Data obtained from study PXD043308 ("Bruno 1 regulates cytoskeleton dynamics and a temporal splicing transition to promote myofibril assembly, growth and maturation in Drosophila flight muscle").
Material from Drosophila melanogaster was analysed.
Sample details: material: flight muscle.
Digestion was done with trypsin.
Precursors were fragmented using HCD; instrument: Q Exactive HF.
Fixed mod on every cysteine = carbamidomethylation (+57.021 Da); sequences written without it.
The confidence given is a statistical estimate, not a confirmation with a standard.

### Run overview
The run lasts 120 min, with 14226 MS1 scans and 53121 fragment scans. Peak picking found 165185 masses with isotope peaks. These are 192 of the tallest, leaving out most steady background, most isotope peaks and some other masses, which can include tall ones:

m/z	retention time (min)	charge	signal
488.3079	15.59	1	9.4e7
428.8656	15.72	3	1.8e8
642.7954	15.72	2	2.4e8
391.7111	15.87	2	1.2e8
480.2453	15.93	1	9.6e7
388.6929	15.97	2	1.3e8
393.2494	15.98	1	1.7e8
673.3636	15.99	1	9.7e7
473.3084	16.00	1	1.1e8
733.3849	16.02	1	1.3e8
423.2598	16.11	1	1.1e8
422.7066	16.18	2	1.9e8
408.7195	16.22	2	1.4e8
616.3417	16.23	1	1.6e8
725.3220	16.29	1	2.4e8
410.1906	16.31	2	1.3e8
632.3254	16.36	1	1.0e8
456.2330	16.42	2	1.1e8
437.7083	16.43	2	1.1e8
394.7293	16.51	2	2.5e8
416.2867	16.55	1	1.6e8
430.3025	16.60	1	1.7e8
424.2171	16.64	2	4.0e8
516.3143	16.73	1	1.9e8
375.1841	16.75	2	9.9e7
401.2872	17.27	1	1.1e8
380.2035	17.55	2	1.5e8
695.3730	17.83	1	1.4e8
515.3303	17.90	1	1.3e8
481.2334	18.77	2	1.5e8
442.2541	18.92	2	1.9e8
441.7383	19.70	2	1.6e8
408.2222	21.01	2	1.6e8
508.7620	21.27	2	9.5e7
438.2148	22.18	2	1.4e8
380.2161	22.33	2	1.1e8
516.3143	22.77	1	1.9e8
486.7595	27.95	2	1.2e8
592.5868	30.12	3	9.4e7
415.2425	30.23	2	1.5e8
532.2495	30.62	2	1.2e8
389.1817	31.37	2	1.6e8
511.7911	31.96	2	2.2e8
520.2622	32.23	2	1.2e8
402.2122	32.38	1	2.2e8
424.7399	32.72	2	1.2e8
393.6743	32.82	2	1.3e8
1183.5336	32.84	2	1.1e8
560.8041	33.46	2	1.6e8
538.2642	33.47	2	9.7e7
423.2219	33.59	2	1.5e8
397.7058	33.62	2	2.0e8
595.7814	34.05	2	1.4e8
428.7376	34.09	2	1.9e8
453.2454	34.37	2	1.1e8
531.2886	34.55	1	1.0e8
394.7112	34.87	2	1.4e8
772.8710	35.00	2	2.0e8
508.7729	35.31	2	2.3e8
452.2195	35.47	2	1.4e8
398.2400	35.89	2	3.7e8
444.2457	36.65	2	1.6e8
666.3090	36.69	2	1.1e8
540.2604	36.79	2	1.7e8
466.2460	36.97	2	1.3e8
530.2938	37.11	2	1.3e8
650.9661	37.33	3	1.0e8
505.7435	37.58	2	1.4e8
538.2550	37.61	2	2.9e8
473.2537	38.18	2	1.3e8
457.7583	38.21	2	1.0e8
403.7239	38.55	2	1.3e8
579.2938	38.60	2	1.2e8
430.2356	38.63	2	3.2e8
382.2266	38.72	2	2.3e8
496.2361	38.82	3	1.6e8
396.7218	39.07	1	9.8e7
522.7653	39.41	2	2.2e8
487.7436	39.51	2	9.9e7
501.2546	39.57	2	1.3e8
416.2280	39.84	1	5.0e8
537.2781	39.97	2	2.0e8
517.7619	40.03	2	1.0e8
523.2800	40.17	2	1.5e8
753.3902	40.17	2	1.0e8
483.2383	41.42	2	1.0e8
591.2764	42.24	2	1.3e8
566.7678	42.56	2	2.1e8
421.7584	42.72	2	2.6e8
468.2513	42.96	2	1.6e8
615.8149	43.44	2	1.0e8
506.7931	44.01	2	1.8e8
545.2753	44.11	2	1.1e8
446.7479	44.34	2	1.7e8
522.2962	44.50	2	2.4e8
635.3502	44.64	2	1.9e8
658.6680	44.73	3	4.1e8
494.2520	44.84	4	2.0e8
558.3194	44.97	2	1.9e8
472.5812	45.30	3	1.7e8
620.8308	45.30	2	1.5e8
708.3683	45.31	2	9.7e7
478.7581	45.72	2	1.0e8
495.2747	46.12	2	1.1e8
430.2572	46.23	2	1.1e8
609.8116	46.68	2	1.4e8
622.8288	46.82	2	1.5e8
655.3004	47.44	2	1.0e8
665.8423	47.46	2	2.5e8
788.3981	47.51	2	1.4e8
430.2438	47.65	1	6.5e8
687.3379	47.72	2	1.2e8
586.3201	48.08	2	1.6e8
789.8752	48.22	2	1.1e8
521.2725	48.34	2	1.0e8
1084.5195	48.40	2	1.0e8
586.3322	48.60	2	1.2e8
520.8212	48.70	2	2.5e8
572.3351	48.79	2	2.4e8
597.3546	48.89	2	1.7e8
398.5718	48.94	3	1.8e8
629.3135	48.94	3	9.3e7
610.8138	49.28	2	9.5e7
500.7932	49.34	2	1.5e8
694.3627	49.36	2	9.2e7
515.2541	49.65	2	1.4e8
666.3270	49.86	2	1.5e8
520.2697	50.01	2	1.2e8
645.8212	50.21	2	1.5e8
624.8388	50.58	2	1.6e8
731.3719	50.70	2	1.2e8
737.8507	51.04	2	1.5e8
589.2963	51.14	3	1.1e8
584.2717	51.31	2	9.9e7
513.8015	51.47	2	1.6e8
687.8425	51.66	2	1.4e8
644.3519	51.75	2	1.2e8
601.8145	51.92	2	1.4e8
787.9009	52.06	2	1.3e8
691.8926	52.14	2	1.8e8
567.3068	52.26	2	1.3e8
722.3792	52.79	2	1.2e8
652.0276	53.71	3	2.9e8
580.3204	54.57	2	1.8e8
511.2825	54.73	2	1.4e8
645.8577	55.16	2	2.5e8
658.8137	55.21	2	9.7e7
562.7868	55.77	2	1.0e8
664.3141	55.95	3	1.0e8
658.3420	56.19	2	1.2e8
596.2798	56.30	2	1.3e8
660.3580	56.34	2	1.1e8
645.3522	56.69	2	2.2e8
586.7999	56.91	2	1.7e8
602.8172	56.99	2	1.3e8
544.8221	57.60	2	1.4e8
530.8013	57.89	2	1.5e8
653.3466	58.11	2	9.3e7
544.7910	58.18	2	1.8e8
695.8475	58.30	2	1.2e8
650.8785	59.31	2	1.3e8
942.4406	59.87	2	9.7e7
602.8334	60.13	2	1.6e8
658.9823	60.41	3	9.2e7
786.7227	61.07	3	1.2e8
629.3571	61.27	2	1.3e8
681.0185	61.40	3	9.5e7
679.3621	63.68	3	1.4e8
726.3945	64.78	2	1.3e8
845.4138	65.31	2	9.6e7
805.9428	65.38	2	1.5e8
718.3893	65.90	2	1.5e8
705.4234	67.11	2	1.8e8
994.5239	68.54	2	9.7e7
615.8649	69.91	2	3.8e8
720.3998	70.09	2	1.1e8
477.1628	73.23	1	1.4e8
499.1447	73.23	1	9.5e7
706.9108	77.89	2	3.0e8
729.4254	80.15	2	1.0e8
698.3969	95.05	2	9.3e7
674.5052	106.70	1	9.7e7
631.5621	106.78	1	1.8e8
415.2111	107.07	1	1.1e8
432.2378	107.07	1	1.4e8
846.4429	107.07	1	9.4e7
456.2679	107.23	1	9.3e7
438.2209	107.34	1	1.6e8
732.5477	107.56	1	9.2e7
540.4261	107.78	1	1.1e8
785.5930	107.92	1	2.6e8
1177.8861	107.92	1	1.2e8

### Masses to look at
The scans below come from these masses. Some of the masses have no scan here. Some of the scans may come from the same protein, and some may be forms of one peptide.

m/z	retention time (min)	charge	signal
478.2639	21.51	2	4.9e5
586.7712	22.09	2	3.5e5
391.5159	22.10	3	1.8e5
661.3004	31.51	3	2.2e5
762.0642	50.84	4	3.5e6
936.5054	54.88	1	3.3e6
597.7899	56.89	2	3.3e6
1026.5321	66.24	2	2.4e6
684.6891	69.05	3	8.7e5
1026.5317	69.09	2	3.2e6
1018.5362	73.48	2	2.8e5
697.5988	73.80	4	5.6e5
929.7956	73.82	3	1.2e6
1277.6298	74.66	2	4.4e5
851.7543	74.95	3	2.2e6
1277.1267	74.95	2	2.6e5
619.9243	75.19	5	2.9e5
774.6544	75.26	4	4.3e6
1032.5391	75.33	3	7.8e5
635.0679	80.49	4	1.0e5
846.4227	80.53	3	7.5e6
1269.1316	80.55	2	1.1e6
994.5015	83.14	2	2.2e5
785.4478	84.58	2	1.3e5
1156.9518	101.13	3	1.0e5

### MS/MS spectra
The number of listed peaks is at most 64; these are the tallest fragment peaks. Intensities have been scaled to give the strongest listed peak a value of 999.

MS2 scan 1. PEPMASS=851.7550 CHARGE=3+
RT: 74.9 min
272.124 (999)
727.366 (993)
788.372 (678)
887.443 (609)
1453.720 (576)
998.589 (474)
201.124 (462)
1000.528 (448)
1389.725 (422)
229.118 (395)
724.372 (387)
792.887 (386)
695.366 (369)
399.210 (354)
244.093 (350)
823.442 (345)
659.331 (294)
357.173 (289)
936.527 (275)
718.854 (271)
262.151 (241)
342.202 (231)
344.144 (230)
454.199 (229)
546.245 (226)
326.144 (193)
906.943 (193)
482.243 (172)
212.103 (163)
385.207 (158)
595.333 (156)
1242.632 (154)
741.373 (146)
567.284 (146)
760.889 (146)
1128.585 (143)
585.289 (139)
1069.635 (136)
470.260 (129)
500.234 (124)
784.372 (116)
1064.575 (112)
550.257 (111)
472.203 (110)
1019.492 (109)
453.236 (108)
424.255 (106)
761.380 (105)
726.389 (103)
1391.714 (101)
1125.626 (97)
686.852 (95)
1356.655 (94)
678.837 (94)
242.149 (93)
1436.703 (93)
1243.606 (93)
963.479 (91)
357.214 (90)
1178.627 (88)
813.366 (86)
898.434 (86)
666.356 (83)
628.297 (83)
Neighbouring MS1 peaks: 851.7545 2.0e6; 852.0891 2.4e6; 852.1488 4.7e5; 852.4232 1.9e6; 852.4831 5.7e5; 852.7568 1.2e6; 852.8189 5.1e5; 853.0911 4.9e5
Peptide call: GVDLDQLLDMPNNQLVELM[+15.9949]HSR (99%)
Protein: 40S ribosomal protein S15 (RpS15, Q7JZW2)
Fragment annotation:
272.124  b3
727.366  y12++
788.372  y6
887.443  y7
1453.720  y12
201.124  int. DL-CO
1000.528  y8
1389.725  y12-CH4SO
229.118  int. DL
724.372  y6-CH4SO
792.887  y13++
695.366  y12-CH4SO++
399.210  y3
244.093  int. DQ
823.442  y7-CH4SO
659.331  y5
936.527  y8-CH4SO
718.854  y12-NH3++
262.151  y2
342.202  int. LLD
344.144  int. DLD
546.245  y4
326.144  int. PNN
906.943  y15++
212.103  int. PN
385.207  b4
595.333  y5-CH4SO
1242.632  y10
741.373  b7
567.284  int. PNNQL
760.889  y13-CH4SO++
1128.585  y9
470.260  int. LDQL
500.234  b5
784.372  y13-NH3++
472.203  int. DLDQ
761.380  y19+++
1356.655  y11
678.837  y11++
242.149  int. QL
1436.703  y12-NH3
963.479  y16++
357.214  a4
1178.627  y10-CH4SO
898.434  y15-NH3++
666.356  int. PNNQLV
628.297  b6

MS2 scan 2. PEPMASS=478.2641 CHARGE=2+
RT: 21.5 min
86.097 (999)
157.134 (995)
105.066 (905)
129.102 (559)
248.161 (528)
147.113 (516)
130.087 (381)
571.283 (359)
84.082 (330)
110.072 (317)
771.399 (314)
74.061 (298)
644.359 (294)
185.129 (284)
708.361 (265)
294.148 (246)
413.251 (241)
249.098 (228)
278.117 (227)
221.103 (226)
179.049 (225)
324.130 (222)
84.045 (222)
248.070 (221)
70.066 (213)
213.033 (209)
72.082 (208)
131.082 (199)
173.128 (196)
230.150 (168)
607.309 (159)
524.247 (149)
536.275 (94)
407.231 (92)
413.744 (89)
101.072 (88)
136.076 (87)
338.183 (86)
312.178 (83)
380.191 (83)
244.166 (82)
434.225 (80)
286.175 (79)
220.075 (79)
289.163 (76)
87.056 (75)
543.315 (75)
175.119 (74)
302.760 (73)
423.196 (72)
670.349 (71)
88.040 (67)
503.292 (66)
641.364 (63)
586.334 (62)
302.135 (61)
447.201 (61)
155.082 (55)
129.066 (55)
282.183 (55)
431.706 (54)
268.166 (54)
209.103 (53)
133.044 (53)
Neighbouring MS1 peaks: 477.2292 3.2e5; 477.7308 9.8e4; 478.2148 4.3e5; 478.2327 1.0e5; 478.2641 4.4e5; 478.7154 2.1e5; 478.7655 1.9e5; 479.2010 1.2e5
Peptide call: AITVHADTK (99%)
Protein: Protein argonaute-1 (AGO1, Q32KD4)
Fragment annotation:
86.097  imm L/I
157.134  a2
129.102  y1-H2O
248.161  y2
147.113  y1
130.087  y1-NH3
571.283  y5
84.082  imm K-NH3
110.072  imm H
771.399  y7
74.061  imm T
185.129  b2
708.361  b7
324.130  int. HAD
72.082  imm V
230.150  y2-H2O
338.183  int. TVH
434.225  y4
286.175  b3
423.196  int. VHAD
670.349  y6
88.040  imm D
268.166  b3-H2O
209.103  y4-NH3++

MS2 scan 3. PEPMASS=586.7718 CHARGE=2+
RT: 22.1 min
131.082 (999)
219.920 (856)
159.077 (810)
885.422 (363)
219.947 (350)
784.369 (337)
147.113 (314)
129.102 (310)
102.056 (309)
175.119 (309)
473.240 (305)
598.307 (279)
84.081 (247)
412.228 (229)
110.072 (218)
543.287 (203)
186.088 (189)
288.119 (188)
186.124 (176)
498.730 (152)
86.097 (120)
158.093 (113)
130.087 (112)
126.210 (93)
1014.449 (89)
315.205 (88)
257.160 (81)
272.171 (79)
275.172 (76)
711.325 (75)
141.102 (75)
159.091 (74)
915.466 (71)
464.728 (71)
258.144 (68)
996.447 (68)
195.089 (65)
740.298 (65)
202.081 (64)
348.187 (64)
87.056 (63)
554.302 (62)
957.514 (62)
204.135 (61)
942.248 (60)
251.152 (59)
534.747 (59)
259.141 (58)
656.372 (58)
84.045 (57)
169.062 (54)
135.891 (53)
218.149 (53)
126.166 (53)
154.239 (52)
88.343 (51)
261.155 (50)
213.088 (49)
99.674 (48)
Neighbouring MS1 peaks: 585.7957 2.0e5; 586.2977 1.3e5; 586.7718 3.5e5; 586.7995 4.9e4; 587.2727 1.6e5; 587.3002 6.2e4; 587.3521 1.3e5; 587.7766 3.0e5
Peptide call: SAETGEWHQK (99%)
Protein: LD21067p (PAPLA1, Q9VLS7)
Fragment annotation:
131.082  a2
159.077  b2
885.422  y7
784.369  y6
147.113  y1
129.102  y1-H2O
102.056  imm E
598.307  y4
84.081  imm K-NH3
412.228  y3
110.072  imm H
288.119  b3
498.730  y8-H2O++
130.087  y1-NH3
1014.449  y8
257.160  y2-H2O
275.172  y2
159.091  imm W
258.144  y2-NH3
996.447  y8-H2O
534.747  y9-NH3++
84.045  imm E-H2O

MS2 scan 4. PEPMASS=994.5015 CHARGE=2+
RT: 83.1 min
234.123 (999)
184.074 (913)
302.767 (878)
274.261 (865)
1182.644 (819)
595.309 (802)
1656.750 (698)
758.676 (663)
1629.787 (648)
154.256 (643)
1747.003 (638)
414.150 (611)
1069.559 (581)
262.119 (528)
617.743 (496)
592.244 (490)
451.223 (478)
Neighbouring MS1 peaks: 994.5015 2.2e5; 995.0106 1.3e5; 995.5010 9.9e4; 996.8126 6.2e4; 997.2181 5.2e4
Peptide call: NFTNDTLLDVLFYTSPK (90%)
Protein: LD21067p (PAPLA1, Q9VLS7)
Fragment annotation:
234.123  a2
1182.644  y10
595.309  y5
1069.559  y9
262.119  b2
592.244  b5

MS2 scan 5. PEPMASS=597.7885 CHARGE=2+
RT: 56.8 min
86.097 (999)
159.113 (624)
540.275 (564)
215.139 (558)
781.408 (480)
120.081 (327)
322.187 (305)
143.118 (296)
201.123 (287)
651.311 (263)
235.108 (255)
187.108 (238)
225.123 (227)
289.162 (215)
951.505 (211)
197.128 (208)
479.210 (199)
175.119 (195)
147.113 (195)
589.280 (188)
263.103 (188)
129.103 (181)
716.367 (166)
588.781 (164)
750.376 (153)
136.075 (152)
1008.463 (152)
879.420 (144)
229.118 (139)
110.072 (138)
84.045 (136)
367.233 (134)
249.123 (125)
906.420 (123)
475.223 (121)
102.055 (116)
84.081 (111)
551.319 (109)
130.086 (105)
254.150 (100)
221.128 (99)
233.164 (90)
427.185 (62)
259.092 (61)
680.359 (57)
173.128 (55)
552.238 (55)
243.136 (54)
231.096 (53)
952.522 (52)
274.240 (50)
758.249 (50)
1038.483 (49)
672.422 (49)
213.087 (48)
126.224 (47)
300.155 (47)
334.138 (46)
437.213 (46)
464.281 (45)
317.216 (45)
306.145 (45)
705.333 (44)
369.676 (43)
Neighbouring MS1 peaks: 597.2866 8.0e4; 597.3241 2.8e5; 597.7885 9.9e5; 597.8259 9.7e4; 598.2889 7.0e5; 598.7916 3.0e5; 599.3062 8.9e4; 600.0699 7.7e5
Peptide call: SVEEVVDDFR (99%)
Protein: LD21067p (PAPLA1, Q9VLS7)
Fragment annotation:
159.113  a2
120.081  imm F
322.187  y2
651.311  y5
187.108  b2
175.119  y1
589.280  parent-H2O++ M+1
588.781  parent-H2O++
750.376  y6
1008.463  y8
879.420  y7
84.045  imm E-H2O
102.055  imm E
427.185  b4-H2O
552.238  y4
437.213  y3

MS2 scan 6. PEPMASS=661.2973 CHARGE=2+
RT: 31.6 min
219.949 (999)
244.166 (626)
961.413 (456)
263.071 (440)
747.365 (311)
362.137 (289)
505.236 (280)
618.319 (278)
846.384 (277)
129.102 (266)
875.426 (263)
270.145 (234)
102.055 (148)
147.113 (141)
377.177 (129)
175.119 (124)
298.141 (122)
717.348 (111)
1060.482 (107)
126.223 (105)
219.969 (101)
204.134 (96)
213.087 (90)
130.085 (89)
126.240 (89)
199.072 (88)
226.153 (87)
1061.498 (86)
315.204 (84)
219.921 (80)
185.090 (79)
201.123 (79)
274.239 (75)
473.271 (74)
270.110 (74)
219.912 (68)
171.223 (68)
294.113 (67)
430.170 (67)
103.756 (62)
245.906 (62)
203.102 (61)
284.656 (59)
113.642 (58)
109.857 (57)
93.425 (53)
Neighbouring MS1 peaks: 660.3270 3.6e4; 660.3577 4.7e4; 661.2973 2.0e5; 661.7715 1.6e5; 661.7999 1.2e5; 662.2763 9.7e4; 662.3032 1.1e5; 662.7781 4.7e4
Peptide call: ETTDQEIQSDR (98%)
Protein: Formin homology 2 domain containing, isoform I (Fhos, E1JI78)
Fragment annotation:
747.365  y6
505.236  y4
618.319  y5
875.426  y7
102.055  a1
377.177  y3
175.119  y1
213.087  b2-H2O
203.102  a2
Likely also present: M[+15.9949]DVDEEDSAAPK, charge 2, m/z 661.77; its peaks: y1 147.113, y2 244.166, b2 263.071, y3 315.204, b3 362.137, y5 473.271, y8 846.384, y9 961.413, y10 1060.482

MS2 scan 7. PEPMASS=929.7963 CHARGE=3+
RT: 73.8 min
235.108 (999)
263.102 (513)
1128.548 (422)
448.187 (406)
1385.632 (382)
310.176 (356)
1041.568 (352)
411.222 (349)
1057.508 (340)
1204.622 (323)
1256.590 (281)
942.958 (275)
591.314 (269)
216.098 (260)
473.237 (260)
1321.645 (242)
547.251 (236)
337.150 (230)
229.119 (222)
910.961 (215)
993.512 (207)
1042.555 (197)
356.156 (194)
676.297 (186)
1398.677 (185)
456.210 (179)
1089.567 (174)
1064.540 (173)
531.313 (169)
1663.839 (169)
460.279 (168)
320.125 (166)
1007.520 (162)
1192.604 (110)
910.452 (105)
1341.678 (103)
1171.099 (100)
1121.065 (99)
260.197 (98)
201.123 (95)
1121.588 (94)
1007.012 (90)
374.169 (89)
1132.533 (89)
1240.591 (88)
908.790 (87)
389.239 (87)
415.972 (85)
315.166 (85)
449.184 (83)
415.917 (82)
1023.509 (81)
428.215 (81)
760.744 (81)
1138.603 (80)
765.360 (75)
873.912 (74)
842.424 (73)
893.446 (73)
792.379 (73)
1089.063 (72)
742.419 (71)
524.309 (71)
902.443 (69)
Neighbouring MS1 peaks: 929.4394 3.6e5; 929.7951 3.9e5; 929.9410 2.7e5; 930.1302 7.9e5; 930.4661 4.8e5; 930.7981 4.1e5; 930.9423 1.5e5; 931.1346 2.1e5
Peptide call: DFGQVEVKPEM[+15.9949]IGHYLGEFALTYK (98%)
Protein: 40S ribosomal protein S15 (RpS15, Q7JZW2)
Fragment annotation:
235.108  a2
263.102  b2
448.187  b4
310.176  y2
1041.568  y9
411.222  y3
1204.622  y10
942.958  y16++
547.251  b5
229.119  int. VE
910.961  y16-CH4SO++
676.297  b6
1089.567  y19-CH4SO++ M+1
320.125  b3
1007.520  y17++ M+1
910.452  y8-H2O
1341.678  y11
1121.065  y19++
201.123  int. VE-CO
1007.012  y17++
1132.533  b20++
873.912  b15++
842.424  y22+++
792.379  b14++
1089.063  y19-CH4SO++
742.419  y6
524.309  y4

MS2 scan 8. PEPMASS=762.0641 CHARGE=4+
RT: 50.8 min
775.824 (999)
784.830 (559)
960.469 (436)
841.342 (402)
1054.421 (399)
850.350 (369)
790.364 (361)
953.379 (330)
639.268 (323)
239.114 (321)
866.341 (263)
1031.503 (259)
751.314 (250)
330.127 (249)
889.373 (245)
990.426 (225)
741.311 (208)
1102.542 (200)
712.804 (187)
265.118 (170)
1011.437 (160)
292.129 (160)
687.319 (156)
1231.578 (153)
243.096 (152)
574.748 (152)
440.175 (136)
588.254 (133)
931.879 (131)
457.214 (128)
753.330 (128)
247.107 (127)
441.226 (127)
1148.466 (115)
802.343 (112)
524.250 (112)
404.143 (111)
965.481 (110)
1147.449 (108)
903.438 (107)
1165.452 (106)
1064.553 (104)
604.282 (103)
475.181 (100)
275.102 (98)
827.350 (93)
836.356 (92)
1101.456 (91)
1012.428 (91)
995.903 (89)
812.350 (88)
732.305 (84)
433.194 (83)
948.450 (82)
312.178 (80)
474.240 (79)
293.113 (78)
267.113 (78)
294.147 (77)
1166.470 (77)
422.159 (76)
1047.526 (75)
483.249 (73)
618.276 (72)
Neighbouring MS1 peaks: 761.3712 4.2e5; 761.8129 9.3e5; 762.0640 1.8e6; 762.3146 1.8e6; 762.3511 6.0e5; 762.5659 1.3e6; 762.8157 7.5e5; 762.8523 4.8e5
Peptide call: not identified
Some peaks fit a peptide that may have been co-isolated: EYEAAGIWYEHR, charge 2, m/z 762.35; its peaks: b2 293.113, y2 312.178, b3 422.159, y4 604.282, y5 790.364, y7 960.469, y8 1031.503, y9 1102.542, y10 1231.578

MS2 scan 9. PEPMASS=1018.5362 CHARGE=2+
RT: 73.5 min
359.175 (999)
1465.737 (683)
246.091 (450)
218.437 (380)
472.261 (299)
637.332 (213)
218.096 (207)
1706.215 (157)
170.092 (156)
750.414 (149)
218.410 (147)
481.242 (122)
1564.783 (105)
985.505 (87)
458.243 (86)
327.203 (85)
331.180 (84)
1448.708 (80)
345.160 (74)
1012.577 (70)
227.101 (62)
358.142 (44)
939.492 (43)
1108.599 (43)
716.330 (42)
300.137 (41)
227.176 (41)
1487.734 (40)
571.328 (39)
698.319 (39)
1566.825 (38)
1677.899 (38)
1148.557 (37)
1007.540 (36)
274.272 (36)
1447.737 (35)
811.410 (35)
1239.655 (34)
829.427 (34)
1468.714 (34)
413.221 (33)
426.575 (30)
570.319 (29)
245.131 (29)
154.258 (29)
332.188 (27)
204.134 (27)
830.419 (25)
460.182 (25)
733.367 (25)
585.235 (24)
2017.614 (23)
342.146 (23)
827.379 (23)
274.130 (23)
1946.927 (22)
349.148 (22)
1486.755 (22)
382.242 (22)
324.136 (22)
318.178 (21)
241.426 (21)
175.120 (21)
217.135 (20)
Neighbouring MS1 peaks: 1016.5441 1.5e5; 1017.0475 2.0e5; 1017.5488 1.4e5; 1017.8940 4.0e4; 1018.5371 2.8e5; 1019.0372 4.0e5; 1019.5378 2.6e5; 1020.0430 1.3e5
Peptide call: NMIIVPEMTGSIIGVYNGK (99%)
Protein: 40S ribosomal protein S15 (RpS15, Q7JZW2)
Fragment annotation:
359.175  b3
1465.737  y14
246.091  b2
472.261  b4
637.332  y6
218.096  a2
750.414  y7
481.242  y4
331.180  a3
1448.708  y14-NH3
227.101  int. PE
358.142  int. PEM
1108.599  y11
227.176  int. II
571.328  b5
1677.899  y16
1447.737  y14-H2O
245.131  int. MI
204.134  y2
733.367  y14++
342.146  b3-NH3
318.178  y3
217.135  int. MI-CO

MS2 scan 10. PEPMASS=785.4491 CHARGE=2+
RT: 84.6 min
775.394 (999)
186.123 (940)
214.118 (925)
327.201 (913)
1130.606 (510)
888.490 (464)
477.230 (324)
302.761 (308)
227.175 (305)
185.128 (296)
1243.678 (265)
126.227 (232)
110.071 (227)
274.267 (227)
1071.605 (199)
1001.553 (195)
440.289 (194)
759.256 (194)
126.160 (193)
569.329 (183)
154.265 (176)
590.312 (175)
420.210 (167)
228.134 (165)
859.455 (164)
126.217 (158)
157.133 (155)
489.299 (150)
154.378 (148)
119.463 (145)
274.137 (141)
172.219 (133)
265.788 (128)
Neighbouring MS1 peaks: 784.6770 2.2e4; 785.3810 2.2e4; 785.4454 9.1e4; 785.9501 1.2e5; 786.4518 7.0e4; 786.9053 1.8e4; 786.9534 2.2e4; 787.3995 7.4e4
Peptide call: NVLLELLGQLGSADK (99%)
Protein: DUF2428 domain-containing protein (SD09067p, Q9VB48)
Fragment annotation:
775.394  y8
186.123  a2
214.118  b2
327.201  b3
1130.606  y11
888.490  y9
477.230  y5
227.175  int. LL
1243.678  y12
1001.553  y10
440.289  b4
569.329  b5
590.312  y6
420.210  y4

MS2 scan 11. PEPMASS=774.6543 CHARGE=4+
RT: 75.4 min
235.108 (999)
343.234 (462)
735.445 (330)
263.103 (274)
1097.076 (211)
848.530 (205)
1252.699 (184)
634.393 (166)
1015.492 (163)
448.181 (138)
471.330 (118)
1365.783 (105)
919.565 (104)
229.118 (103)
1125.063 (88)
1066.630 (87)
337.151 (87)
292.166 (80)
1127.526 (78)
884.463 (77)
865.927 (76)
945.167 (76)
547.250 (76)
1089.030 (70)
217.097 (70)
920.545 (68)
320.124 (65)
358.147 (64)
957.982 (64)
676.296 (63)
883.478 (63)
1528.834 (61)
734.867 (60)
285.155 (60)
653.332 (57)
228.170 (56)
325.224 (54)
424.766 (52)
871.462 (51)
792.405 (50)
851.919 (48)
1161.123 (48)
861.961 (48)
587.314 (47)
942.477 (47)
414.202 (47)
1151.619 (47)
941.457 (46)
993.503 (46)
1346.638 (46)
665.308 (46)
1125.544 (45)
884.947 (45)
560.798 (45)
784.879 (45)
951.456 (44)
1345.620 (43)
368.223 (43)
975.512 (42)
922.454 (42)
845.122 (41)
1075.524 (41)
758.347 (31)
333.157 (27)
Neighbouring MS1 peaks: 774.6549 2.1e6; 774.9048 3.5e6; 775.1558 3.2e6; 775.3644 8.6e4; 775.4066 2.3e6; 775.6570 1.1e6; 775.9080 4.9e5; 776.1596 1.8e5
Compared with scan 7, the neutral mass is about 308.22 Da heavier. The peaks in common include scan 7's b2, b3, b4, b5 and b6. Moved by the same mass, divided by the ion's charge: that scan's y16++ to 1097.076 (y19++ here), y17++ to 1161.123 (y20++ here), y22+++ to 945.167 (y25+++ here).
Peptide call: DFGQVEVKPEMIGHYLGEFALTYKPVK (99%)
Protein: 40S ribosomal protein S15 (RpS15, Q7JZW2)
Fragment annotation:
235.108  a2
343.234  y3
735.445  y6
263.103  b2
1097.076  y19++
848.530  y7
1252.699  y11
634.393  y5
1015.492  b18++
448.181  b4
471.330  y4
1365.783  y12
919.565  y8
229.118  int. VE
1066.630  y9
292.166  int. YK
865.927  b15++
945.167  y25+++
547.250  b5
1089.030  b19++
320.124  b3
676.296  b6
883.478  y23+++
1528.834  y13
285.155  int. GQV
228.170  y2-H2O
325.224  y3-H2O
424.766  y7++
1161.123  y20++
861.961  y15++
414.202  int. GQVE
665.308  int. PEMIGH
368.223  y6++
975.512  y17-NH3++
922.454  b16++
758.347  b7-NH3
333.157  int. FGQ

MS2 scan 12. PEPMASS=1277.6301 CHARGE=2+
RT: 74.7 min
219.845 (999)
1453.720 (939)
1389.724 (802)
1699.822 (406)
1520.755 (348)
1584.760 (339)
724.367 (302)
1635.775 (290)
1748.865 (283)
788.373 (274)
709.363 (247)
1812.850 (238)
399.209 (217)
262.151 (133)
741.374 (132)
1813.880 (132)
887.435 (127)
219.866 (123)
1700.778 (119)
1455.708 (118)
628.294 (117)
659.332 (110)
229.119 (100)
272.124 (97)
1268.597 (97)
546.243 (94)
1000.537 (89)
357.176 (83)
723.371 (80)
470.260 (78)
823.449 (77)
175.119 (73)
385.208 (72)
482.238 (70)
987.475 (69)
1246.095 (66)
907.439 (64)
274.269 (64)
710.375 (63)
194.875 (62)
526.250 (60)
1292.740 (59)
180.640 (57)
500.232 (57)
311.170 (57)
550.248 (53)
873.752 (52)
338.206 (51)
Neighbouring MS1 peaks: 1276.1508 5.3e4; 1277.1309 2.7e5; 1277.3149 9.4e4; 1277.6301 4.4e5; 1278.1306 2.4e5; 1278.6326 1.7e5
Peptide call: GVDLDQLLDMPNNQLVELM[+15.9949]HSR picked at isotope +1 (99%)
Protein: 40S ribosomal protein S15 (RpS15, Q7JZW2)
Fragment annotation:
1453.720  y12
1389.724  y12-CH4SO
1520.755  y13-CH4SO
1584.760  y13
724.367  y6-CH4SO
1748.865  b16-NH3
788.373  y6
1812.850  y15
399.209  y3
262.151  y2
741.374  b7
887.435  y7
628.294  b6
659.332  y5
229.119  int. DL
272.124  b3
1268.597  parent-NH3++
546.243  y4
1000.537  y8
357.176  int. LDQ
723.371  b7-H2O
470.260  int. LDQL
175.119  y1
385.208  b4
500.232  b5

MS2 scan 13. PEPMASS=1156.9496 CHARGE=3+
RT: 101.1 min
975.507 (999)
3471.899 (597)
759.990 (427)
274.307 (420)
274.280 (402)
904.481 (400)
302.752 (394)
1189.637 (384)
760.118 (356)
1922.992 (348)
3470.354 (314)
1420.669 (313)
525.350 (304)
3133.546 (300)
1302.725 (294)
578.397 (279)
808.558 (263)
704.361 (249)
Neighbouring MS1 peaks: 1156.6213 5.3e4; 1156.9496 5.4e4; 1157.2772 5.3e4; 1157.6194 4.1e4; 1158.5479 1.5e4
Peptide call: IQEAQLSNPELPLGSAEQFLLTLASISELEAR picked at isotope +1 (55%)
Protein: Formin homology 2 domain containing, isoform I (Fhos, E1JI78), if the peptide is right
Fragment annotation:
975.507  y9
904.481  y8
1189.637  y11
1302.725  y12
704.361  y6

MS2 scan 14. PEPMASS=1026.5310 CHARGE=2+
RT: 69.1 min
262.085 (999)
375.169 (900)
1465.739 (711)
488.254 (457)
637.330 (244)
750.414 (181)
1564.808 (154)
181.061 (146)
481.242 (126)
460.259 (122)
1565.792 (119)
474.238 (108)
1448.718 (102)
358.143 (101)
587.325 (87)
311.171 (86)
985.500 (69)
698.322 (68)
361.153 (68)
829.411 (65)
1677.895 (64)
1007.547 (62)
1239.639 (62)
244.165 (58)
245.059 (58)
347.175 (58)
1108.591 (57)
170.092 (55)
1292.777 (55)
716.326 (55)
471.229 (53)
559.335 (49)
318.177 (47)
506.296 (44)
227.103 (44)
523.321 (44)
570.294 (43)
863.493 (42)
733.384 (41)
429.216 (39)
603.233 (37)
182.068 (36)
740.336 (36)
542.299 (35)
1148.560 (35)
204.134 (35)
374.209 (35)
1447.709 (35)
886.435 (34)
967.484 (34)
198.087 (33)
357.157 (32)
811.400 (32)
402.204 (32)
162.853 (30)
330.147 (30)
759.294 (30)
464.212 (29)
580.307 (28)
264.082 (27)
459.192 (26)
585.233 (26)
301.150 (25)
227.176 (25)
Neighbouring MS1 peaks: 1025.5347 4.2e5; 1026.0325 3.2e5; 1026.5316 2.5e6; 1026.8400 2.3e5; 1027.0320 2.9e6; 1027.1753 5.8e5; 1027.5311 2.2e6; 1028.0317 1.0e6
Against scan 9, this peptide measures about 15.99 Da heavier. Recurring here: that scan's y3, y4, y6, y7, y11, y14, y14++ and y16. Moved by the same mass: scan 9's b2 to 262.085, b3 to 375.169, b4 to 488.254, b5 to 587.325.
Peptide call: NM[+15.9949]IIVPEMTGSIIGVYNGK (99%)
Protein: 40S ribosomal protein S15 (RpS15, Q7JZW2)
Fragment annotation:
262.085  b2
375.169  b3
1465.739  y14
488.254  b4
637.330  y6
750.414  y7
1564.808  y15
481.242  y4
460.259  a4
1448.718  y14-NH3
358.143  b3-NH3
587.325  b5
311.171  b3-CH4SO
1677.895  y16
1007.547  y10
1239.639  y12
245.059  b2-NH3
347.175  a3
1108.591  y11
471.229  b4-NH3
318.177  y3
227.103  int. PE
523.321  b5-CH4SO
570.294  b5-NH3
863.493  y8
733.384  y14++
204.134  y2
374.209  int. M[+15.9949]II
1447.709  y14-H2O
198.087  b2-CH4SO
357.157  b3-H2O
464.212  y4-NH3
580.307  y5
459.192  int. PEMT
301.150  y3-NH3
227.176  int. II

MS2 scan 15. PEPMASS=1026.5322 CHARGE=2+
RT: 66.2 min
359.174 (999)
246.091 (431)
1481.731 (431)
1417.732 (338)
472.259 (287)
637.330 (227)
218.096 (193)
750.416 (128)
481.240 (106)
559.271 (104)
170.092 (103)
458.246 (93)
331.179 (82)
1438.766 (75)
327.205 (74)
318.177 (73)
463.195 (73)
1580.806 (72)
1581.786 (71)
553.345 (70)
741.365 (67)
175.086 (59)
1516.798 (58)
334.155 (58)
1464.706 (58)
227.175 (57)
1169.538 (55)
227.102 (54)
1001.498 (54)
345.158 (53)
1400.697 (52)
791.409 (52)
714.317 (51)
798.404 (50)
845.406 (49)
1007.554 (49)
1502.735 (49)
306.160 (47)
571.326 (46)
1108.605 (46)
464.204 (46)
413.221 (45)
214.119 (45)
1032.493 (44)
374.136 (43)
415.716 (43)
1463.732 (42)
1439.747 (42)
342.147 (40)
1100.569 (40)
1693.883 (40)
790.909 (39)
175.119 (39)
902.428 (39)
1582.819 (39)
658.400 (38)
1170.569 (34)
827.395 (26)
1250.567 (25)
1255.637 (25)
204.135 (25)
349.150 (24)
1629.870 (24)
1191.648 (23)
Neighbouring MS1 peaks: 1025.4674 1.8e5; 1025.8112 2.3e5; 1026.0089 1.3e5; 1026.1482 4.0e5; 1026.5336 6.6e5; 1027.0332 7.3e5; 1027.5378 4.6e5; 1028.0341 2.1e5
The same precursor as scan 14, but 3 min earlier. A modification may sit on another residue here, which would move the fragments between the two sites. Recurring here: that scan's y2, y3, y4, y6, y7, y10 and y11.
Peptide call: NMIIVPEM[+15.9949]TGSIIGVYNGK (99%)
Protein: 40S ribosomal protein S15 (RpS15, Q7JZW2)
Fragment annotation:
359.174  b3
246.091  b2
1481.731  y14
1417.732  y14-CH4SO
472.259  b4
637.330  y6
218.096  a2
750.416  y7
481.240  y4
331.179  a3
318.177  y3
1580.806  y15
741.365  y14++
1516.798  y15-CH4SO
1464.706  y14-NH3
227.175  int. II
227.102  int. PE
791.409  y15++ M+1
1007.554  y10
571.326  b5
1108.605  y11
374.136  int. PEM[+15.9949]
1463.732  y14-H2O
342.147  b3-NH3
1693.883  y16
790.909  y15++
1255.637  y12
204.135  y2

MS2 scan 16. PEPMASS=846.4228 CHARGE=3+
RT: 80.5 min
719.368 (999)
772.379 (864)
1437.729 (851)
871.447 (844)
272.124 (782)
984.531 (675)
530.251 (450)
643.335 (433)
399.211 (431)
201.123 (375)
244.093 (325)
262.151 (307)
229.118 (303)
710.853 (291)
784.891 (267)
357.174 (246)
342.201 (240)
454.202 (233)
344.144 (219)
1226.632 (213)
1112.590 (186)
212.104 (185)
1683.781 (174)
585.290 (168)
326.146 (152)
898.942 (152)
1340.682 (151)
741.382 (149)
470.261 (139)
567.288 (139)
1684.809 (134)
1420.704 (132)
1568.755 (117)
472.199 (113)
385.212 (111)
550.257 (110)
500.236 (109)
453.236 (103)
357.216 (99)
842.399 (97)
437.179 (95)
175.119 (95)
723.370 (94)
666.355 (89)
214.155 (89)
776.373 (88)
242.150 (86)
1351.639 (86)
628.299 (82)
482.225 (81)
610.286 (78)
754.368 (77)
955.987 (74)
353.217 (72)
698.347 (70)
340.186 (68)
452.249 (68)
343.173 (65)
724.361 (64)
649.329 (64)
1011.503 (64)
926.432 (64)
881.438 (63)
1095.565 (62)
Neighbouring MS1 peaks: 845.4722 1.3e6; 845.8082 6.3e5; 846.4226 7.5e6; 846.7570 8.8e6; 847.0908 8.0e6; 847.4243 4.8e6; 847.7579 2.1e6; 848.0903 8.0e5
Against scan 1, this peptide measures about 16.00 Da lighter. The peaks in common include that scan's b3, b4, b5, b6, b7, y2 and y3. Shifted by that mass: scan 1's y4 to 530.251, y5 to 643.335, y6 to 772.379, y7 to 871.447, y8 to 984.531.
Peptide call: GVDLDQLLDMPNNQLVELMHSR (99%)
Protein: 40S ribosomal protein S15 (RpS15, Q7JZW2)
Fragment annotation:
719.368  y12++
772.379  y6
1437.729  y12
871.447  y7
272.124  b3
984.531  y8
530.251  y4
643.335  y5
399.211  y3
201.123  int. DL-CO
244.093  int. DQ
262.151  y2
229.118  int. DL
710.853  y12-NH3++
784.891  y13++
342.201  int. LLD
454.202  int. PNNQ
344.144  int. DLD
1226.632  y10
1112.590  y9
212.104  int. PN
326.146  int. PNN
898.942  y15++
1340.682  y11
741.382  b7
470.261  int. LDQL
567.288  int. PNNQL
1420.704  y12-NH3
385.212  b4
500.236  b5
357.216  a4
842.399  y14++
175.119  y1
723.370  b7-H2O
666.355  int. PNNQLV
214.155  int. QL-CO
776.373  y13-NH3++
242.150  int. QL
628.299  b6
482.225  b5-H2O
610.286  b6-H2O
754.368  y6-H2O
1095.565  y9-NH3

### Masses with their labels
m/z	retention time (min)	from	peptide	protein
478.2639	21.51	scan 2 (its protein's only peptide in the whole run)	AITVHADTK	AGO1 (rests on one peptide)
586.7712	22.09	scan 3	SAETGEWHQK	PAPLA1
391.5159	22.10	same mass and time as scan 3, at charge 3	SAETGEWHQK	PAPLA1
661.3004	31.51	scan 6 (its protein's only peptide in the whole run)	ETTDQEIQSDR	Fhos (rests on one peptide)
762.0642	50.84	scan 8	unknown	-
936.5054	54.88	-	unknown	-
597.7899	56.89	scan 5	SVEEVVDDFR	PAPLA1
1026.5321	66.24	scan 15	NMIIVPEM[+15.9949]TGSIIGVYNGK	RpS15
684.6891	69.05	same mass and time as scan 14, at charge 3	NM[+15.9949]IIVPEMTGSIIGVYNGK	RpS15
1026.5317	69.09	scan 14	NM[+15.9949]IIVPEMTGSIIGVYNGK	RpS15
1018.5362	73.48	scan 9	NMIIVPEMTGSIIGVYNGK	RpS15
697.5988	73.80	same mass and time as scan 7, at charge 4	DFGQVEVKPEM[+15.9949]IGHYLGEFALTYK	RpS15
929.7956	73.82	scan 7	DFGQVEVKPEM[+15.9949]IGHYLGEFALTYK	RpS15
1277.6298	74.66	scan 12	GVDLDQLLDMPNNQLVELM[+15.9949]HSR picked at isotope +1	RpS15
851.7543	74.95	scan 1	GVDLDQLLDMPNNQLVELM[+15.9949]HSR	RpS15
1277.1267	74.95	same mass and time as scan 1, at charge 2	GVDLDQLLDMPNNQLVELM[+15.9949]HSR	RpS15
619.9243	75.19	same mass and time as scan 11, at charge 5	DFGQVEVKPEMIGHYLGEFALTYKPVK	RpS15
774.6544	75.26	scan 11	DFGQVEVKPEMIGHYLGEFALTYKPVK	RpS15
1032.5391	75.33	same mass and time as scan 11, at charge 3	DFGQVEVKPEMIGHYLGEFALTYKPVK	RpS15
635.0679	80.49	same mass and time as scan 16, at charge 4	GVDLDQLLDMPNNQLVELMHSR	RpS15
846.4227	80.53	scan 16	GVDLDQLLDMPNNQLVELMHSR	RpS15
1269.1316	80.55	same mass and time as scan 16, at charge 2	GVDLDQLLDMPNNQLVELMHSR	RpS15
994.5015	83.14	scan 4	NFTNDTLLDVLFYTSPK	PAPLA1
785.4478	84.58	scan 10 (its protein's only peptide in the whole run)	NVLLELLGQLGSADK	DUF2428 domain-containing protein (Q9VB48) (rests on one peptide)
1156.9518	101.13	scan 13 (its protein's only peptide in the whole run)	IQEAQLSNPELPLGSAEQFLLTLASISELEAR picked at isotope +1 (uncertain)	Fhos, if the peptide is right (rests on one peptide)

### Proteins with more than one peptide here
- Scans 1, 7, 9, 11, 12, 14, 15 and 16: 4 peptides of 40S ribosomal protein S15 (RpS15, Q7JZW2). These scans cover residues 22-43 and 85-130 of its 148 residues.
- Scans 3, 4 and 5: 3 peptides of LD21067p (PAPLA1, Q9VLS7). These scans cover residues 1476-1485, 1564-1573 and 1631-1647 of its 2016 residues.